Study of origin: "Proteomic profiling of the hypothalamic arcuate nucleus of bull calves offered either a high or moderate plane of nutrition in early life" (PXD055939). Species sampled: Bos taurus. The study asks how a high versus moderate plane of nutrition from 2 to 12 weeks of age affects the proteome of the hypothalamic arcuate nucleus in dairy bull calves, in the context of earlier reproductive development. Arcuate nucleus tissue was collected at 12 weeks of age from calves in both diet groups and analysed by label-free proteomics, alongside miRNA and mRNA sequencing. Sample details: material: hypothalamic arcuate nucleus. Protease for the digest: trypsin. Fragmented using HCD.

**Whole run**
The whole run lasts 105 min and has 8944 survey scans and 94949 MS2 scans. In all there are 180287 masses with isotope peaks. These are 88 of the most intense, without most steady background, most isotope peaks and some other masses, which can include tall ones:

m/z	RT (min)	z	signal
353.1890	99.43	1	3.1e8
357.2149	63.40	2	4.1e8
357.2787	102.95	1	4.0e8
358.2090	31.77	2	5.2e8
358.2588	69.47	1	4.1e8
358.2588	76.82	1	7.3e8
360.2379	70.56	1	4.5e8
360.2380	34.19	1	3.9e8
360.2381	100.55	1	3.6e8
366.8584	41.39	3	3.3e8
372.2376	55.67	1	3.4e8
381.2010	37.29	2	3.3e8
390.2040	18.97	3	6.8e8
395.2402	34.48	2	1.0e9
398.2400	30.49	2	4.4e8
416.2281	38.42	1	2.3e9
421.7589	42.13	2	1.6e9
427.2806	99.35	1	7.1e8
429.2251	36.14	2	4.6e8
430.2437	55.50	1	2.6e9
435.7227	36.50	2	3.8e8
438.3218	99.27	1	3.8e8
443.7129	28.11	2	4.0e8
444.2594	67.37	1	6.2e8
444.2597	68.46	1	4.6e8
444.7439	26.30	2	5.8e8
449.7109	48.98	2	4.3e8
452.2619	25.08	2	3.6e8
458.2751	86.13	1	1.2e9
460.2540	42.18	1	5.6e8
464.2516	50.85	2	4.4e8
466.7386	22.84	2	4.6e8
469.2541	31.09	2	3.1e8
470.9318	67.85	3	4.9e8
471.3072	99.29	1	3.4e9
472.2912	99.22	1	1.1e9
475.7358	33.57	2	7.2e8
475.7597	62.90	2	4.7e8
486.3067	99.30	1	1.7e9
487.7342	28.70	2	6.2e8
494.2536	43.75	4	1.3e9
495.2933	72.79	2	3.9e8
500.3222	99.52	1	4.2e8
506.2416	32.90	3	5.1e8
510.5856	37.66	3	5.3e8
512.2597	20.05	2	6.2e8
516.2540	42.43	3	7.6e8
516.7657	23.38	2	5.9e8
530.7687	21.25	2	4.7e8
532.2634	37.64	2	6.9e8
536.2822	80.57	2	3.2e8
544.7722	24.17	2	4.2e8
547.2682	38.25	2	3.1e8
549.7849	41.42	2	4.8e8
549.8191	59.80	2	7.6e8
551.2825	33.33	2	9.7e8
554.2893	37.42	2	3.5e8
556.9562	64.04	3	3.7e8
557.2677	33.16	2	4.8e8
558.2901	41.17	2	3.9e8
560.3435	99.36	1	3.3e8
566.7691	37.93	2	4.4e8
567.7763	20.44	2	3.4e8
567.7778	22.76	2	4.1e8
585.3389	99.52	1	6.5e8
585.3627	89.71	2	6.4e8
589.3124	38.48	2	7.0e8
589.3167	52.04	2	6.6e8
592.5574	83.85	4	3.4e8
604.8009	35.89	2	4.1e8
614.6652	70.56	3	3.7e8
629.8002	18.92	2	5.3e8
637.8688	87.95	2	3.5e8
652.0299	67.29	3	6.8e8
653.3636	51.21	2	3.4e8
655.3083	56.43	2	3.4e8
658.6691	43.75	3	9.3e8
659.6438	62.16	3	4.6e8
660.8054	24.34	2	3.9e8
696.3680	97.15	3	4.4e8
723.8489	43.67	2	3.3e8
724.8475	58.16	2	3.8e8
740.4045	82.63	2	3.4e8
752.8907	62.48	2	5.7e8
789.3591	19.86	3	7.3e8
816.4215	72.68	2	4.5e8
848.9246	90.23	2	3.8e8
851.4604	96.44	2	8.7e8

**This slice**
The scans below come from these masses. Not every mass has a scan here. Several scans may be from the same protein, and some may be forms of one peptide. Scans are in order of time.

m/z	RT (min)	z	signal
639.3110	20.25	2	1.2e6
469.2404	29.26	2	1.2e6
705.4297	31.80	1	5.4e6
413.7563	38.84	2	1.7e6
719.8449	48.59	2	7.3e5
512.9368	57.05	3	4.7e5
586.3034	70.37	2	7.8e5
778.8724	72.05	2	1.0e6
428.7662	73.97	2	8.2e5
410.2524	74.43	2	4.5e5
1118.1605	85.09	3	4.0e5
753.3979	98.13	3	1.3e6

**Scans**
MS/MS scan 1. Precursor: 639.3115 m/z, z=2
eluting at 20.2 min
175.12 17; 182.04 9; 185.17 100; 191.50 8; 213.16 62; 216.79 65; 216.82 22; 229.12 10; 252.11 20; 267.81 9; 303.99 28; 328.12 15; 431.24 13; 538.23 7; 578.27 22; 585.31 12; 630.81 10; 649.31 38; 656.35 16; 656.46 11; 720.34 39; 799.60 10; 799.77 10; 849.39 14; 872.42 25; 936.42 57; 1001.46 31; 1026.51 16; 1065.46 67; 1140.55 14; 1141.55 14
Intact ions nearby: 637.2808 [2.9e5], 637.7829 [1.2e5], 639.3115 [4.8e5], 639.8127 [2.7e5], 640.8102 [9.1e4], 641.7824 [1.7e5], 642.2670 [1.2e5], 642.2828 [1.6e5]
Assigned peaks: 175.12: y1; 431.24: y3; 578.27: y4; 649.31: y5; 720.34: y6; 849.39: y7; 936.42: y8; 1065.46: y9; 213.16: b2; 585.31: y5-CH4SO; 656.35: y6-CH4SO; 1001.46: y9-CH4SO; 185.17: a2; 630.81: precursor-NH3^2; 229.12: int. VE
First choice: LVESEAAM[+15.9949]QQR
Est. probability: 99%

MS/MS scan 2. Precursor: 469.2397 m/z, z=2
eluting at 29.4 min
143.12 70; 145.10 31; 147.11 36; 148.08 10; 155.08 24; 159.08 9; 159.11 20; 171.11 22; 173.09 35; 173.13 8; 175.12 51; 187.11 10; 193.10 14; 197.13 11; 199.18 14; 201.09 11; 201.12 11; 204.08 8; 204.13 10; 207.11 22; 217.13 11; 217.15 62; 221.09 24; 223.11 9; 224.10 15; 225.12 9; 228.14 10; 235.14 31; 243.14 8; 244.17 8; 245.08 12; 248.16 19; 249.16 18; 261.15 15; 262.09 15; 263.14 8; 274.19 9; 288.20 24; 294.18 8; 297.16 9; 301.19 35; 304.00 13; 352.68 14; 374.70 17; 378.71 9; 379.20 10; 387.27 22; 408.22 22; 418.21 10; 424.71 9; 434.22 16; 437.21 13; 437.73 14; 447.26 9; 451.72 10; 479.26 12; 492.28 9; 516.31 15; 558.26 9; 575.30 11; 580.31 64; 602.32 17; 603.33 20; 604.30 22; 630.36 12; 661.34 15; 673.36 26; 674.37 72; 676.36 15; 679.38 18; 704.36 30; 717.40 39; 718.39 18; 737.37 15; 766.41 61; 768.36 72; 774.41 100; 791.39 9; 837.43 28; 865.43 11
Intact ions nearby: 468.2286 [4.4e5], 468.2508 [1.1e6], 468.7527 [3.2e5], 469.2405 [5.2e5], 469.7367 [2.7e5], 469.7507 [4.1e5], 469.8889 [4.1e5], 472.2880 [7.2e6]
Assigned peaks: 175.12: y1; 288.20: y2; 387.27: y3; 516.31: y4; 630.36: y5; 717.40: y6; 774.41: y7; 221.09: b2; 378.71: y7-H2O^2; 193.10: a2
First choice: YGSNEVLR
Est. probability: 99%
Likely also present: ATSVTAFNK, charge 2, m/z 469.75; its peaks: 147.11: y1; 173.09: b2; 261.15: y2; 408.22: y3; 580.31: y5; 679.38: y6; 766.41: y7

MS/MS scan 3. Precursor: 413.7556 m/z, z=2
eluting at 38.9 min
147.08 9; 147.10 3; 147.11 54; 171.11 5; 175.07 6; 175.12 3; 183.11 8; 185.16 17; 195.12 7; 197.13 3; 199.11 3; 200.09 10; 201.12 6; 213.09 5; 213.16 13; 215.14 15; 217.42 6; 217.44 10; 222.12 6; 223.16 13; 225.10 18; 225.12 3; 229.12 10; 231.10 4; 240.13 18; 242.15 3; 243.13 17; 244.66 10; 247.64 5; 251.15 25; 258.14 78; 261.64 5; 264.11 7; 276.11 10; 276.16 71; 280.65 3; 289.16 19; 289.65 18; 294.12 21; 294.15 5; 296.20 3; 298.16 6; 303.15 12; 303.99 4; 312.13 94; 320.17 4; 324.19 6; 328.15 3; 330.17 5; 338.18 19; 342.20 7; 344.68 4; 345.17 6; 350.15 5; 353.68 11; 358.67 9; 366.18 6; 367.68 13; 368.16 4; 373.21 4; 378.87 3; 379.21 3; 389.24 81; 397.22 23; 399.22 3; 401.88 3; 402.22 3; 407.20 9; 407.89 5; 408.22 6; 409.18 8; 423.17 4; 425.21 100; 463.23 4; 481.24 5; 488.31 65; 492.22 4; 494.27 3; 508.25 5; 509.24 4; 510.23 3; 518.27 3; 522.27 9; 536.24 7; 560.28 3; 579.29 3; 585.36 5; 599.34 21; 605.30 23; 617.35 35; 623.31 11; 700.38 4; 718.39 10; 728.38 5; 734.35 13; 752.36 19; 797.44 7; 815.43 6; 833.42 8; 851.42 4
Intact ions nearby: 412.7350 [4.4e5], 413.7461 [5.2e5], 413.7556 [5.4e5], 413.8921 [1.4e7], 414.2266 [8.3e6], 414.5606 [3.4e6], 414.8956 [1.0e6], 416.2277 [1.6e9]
Assigned peaks: 147.11: y1; 276.16: y2; 389.24: y3; 488.31: y4; 244.66: y4^2; 585.36: y5; 242.15: b2; 258.14: y2-H2O; 225.12: b2-NH3; 324.19: int. VIE-H2O; 342.20: int. VIE
First choice: IQPVIEK
Est. probability: 40%

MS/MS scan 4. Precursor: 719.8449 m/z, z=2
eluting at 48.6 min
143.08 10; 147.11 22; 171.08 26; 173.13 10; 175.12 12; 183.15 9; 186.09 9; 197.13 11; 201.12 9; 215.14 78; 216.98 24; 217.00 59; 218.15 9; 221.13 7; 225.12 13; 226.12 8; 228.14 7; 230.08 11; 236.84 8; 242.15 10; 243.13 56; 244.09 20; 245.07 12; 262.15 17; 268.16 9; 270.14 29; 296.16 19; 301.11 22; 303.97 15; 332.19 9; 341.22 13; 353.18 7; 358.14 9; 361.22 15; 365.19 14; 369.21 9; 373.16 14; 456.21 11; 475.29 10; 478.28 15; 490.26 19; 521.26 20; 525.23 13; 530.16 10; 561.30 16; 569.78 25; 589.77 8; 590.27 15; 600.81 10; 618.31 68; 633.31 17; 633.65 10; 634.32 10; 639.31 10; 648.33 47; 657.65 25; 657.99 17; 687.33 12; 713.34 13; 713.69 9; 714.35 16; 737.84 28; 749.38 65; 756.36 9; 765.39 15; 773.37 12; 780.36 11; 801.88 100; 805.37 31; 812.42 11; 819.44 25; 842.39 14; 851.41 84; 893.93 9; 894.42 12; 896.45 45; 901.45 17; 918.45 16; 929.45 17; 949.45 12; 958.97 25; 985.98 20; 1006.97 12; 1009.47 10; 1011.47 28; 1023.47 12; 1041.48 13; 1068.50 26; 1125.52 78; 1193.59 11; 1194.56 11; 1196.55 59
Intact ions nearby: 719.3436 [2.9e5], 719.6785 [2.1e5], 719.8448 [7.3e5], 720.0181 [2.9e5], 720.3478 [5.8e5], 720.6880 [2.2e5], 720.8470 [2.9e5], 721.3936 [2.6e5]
Assigned peaks: 175.12: y1; 262.15: y2; 361.22: y3; 490.26: y4; 561.30: y5; 648.33: y6; 749.38: y7; 896.45: y8; 1011.47: y9; 1068.50: y10; 1125.52: y11; 1196.55: y12; 243.13: b2; 590.27: y12-NH3^2; 225.12: b2-H2O; 296.16: b3-H2O; 353.18: b4-H2O; 525.23: b6-H2O; 215.14: a2; 186.09: int. AGG; 230.08: int. GGD; 242.15: int. LAG; 301.11: int. AGGD
First choice: ELAGGDFTSAEVSR
Est. probability: 99%

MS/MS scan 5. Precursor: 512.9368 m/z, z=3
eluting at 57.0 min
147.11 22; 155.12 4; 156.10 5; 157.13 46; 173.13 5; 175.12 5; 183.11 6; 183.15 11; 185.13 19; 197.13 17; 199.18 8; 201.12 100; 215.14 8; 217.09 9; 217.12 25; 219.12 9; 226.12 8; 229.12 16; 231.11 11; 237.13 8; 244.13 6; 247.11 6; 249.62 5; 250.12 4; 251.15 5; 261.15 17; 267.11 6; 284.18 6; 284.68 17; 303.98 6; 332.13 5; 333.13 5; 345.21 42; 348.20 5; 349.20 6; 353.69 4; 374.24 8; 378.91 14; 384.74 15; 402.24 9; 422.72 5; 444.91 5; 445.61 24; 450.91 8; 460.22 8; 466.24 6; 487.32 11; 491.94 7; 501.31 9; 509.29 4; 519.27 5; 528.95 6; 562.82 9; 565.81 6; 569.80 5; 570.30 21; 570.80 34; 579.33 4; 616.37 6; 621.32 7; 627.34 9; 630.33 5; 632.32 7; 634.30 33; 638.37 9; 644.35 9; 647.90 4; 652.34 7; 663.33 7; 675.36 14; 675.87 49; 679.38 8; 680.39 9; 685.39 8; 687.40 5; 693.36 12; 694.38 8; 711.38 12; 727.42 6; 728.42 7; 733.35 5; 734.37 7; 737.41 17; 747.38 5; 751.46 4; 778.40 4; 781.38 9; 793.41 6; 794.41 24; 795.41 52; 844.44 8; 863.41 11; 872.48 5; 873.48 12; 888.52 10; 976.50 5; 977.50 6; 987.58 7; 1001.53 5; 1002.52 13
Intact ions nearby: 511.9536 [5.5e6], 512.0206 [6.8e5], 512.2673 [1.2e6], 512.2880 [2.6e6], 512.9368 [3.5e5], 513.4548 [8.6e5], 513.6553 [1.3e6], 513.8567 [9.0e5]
Assigned peaks: 175.12: y1; 519.27: y4; 634.30: y5; 747.38: y6; 844.44: y7; 422.72: y7^2; 237.13: b2; 466.24: b5; 579.33: b6; 693.36: b7; 570.80: y10-H2O^2; 675.36: b7-H2O
First choice: VHAASINPIDVNMR
Est. probability: 90%
Likely also present: LAPLHEGGAAELLNK, charge 3, m/z 511.62; its peaks: 147.11: y1; 185.13: b2; 261.15: y2; 374.24: y3; 487.32: y4; 616.37: y5; 687.40: y6

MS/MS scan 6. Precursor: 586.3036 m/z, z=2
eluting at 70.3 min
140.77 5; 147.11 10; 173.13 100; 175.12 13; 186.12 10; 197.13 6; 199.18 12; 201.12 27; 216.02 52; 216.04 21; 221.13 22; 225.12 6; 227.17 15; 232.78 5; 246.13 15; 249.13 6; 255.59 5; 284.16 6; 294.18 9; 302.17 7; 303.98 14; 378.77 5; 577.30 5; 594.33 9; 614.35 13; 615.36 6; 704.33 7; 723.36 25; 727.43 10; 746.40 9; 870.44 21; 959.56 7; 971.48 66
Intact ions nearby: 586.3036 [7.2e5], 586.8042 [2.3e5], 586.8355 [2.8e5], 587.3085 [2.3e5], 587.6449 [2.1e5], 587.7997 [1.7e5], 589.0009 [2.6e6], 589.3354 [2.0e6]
Assigned peaks: 147.11: y1; 294.18: y2; 594.33: y5; 723.36: y6; 870.44: y7; 971.48: y8; 201.12: b2; 302.17: b3; 284.16: b3-H2O; 173.13: a2; 577.30: precursor-H2O^2; 221.13: int. TF-CO; 249.13: int. TF
First choice: SITFENSVFK
Est. probability: 99%

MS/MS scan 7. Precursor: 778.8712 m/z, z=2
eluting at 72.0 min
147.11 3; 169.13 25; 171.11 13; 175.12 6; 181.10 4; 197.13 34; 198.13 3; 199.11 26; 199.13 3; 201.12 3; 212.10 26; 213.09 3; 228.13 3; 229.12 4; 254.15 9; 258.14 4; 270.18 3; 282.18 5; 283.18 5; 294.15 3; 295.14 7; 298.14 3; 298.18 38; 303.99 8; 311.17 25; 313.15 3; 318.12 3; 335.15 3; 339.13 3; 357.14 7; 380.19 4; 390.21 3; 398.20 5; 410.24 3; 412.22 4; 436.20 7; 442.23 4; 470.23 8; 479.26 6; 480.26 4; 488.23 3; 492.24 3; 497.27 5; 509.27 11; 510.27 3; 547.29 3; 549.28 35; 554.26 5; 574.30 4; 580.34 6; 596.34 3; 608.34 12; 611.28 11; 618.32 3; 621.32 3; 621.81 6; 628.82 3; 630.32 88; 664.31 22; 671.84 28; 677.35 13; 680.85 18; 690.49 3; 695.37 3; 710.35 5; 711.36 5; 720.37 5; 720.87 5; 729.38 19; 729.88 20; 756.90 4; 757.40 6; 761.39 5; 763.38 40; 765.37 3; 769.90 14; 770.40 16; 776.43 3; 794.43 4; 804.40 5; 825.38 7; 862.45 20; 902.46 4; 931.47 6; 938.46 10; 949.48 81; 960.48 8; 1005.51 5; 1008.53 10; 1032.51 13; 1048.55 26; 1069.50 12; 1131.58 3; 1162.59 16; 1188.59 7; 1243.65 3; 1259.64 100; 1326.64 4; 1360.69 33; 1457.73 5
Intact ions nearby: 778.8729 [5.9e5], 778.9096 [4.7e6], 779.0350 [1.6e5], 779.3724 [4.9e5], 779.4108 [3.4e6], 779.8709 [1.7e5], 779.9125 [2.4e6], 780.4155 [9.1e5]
Assigned peaks: 147.11: y1; 294.15: y2; 554.26: y4; 611.28: y5; 710.35: y6; 825.38: y7; 938.46: y8; 1069.50: y9; 1326.64: y12; 488.23: b5; 547.29: y5-CH4SO; 1005.51: y9-CH4SO; 213.09: b2-H2O; 357.14: b4-H2O; 470.23: b5-H2O
First choice: ETSGLMLDVGPYM[+15.9949]K
Est. probability: 90%
Likely also present: VPTPNVSVVDLTC[+57.0215]R, charge 2, m/z 778.91; its peaks: 175.12: y1; 197.13: b2; 298.18: b3; 335.15: y2; 436.20: y3; 509.27: b5; 549.28: y4; 608.34: b6; 664.31: y5; 695.37: b7; 763.38: y6; 794.43: b8; 862.45: y7; 949.48: y8; 1048.55: y9; 1162.59: y10; 1259.64: y11; 1360.69: y12; 1457.73: y13

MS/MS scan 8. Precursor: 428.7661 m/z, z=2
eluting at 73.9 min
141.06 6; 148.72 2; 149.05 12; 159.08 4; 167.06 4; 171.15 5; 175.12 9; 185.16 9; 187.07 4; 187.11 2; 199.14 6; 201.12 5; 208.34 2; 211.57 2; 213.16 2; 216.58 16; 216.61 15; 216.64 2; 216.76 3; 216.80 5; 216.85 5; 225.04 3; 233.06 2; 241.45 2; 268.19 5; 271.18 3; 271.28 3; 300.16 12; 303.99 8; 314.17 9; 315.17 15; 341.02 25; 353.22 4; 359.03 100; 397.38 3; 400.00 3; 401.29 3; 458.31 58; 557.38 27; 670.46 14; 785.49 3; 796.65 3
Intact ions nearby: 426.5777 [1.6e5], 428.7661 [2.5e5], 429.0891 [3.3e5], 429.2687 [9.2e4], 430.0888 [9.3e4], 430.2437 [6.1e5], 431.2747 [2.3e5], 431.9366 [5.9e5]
Assigned peaks: 175.12: y1; 401.29: y3; 458.31: y4; 557.38: y5; 670.46: y6; 785.49: y7; 187.07: b2; 300.16: b3; 271.18: y2-NH3; 159.08: a2
First choice: ADLVGLLR
Est. probability: 99%

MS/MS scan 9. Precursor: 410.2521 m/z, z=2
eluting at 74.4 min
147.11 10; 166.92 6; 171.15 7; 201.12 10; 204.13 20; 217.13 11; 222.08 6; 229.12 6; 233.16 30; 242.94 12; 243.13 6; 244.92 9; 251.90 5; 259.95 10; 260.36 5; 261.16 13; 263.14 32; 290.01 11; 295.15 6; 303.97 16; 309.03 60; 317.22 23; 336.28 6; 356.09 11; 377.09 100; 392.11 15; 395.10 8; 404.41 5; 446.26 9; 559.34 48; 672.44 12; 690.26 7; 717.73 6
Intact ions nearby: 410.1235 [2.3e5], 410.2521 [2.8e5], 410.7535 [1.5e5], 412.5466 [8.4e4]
Assigned peaks: 147.11: y1; 204.13: y2; 317.22: y3; 446.26: y4; 559.34: y5; 261.16: b2; 233.16: a2
First choice: FLLEIGK
Est. probability: 99%

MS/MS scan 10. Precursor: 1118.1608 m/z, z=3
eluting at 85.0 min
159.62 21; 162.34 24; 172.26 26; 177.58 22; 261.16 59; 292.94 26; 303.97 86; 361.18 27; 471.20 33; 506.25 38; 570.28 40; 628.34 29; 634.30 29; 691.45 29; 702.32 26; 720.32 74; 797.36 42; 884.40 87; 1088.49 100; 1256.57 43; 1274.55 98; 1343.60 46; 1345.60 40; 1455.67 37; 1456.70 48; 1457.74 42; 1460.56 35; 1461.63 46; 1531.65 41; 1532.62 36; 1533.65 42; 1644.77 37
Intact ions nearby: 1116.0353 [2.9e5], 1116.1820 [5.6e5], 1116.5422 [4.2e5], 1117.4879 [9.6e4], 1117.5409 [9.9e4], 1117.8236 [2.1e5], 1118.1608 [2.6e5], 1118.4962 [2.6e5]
Assigned peaks: 261.16: y2; 506.25: y4; 634.30: y5; 797.36: y6; 884.40: y7; 1088.49: y9; 1274.55: y11; 1345.60: y12; 1531.65: y14; 720.32: b6; 702.32: b6-H2O; 570.28: int. PNC[+57.0215]VV
First choice: SEFDQIDTSNPNC[+57.0215]VVIADAGEGFSYQNMNK isolated at M+2
Est. probability: 90%

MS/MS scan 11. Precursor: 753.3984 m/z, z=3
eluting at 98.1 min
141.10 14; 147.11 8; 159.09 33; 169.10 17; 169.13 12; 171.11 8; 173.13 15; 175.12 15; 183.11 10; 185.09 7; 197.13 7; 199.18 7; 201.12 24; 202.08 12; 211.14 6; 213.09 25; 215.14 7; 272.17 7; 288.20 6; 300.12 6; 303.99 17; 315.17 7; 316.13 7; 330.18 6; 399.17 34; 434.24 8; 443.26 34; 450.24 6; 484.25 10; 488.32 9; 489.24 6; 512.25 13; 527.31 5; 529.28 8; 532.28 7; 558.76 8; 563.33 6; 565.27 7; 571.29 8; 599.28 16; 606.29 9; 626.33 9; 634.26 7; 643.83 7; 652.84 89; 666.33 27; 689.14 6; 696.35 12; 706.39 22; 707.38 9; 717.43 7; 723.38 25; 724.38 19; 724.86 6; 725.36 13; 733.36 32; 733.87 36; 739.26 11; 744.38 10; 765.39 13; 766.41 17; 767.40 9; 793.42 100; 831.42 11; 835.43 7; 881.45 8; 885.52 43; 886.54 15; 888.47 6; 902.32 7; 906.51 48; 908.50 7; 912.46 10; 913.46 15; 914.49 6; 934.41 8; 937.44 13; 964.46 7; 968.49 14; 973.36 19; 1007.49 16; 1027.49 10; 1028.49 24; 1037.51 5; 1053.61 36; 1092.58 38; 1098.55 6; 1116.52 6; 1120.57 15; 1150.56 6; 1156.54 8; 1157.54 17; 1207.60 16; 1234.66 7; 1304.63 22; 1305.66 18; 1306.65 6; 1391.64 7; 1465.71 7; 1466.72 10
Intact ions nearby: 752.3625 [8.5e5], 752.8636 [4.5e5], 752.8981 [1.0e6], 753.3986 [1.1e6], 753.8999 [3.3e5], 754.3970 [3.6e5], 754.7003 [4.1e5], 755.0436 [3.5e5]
Assigned peaks: 147.11: y1; 717.43: y6; 885.52: y8; 443.26: y8^2; 1053.61: y10; 527.31: y10^2; 171.11: b2; 532.28: b5; 934.41: b9; 1116.52: b11-H2O
First choice: LGFDVSEGEVTAPAPAAC[+57.0215]LILK
Est. probability: 90%
Likely also present: LSFEDFVTMTASR, charge 2, m/z 752.36; its peaks: 175.12: y1; 201.12: b2; 434.24: y4; 565.27: y5; 666.33: y6; 765.39: y7; 912.46: y8; 1027.49: y9; 1156.54: y10

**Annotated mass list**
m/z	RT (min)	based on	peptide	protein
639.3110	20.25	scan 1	LVESEAAM[+15.9949]QQR	PPP1R9A
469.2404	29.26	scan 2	YGSNEVLR	RTN4IP1
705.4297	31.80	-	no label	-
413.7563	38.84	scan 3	IQPVIEK (only a guess)	RTN4IP1, if the peptide is right
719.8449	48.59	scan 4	ELAGGDFTSAEVSR	PPP1R9A
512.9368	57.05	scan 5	VHAASINPIDVNMR	RTN4IP1
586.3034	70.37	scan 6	SITFENSVFK	SV2C
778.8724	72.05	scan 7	ETSGLMLDVGPYM[+15.9949]K	LHPP
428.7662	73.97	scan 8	ADLVGLLR	LHPP
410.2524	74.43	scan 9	FLLEIGK	SV2C
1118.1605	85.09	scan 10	SEFDQIDTSNPNC[+57.0215]VVIADAGEGFSYQNMNK isolated at M+2	LHPP
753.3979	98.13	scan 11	LGFDVSEGEVTAPAPAAC[+57.0215]LILK	LHPP

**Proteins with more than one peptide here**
- Scans 1 and 4: 2 peptides of Protein phosphatase 1 regulatory subunit 9A (PPP1R9A, A0A3Q1LTT3). These scans cover residues 351-361 and 363-376 of its 1334 residues.
- Scans 2 and 5: 2 peptides of NAD(P)H oxidoreductase RTN4IP1, mitochondrial (RTN4IP1, Q0VC50). These scans cover residues 51-58 and 78-91 of its 396 residues. Scan 3 may belong here too.
- Scans 6 and 9: 2 peptides of Synaptic vesicle glycoprotein 2C (SV2C, E1BLJ9). These scans cover residues 346-352 and 507-516 of its 725 residues.
- Scans 7, 8, 10 and 11: 4 peptides of Phospholysine phosphohistidine inorganic pyrophosphate phosphatase (LHPP, Q0VD18). These scans cover residues 62-69, 71-92, 108-137 and 161-174 of its 270 residues.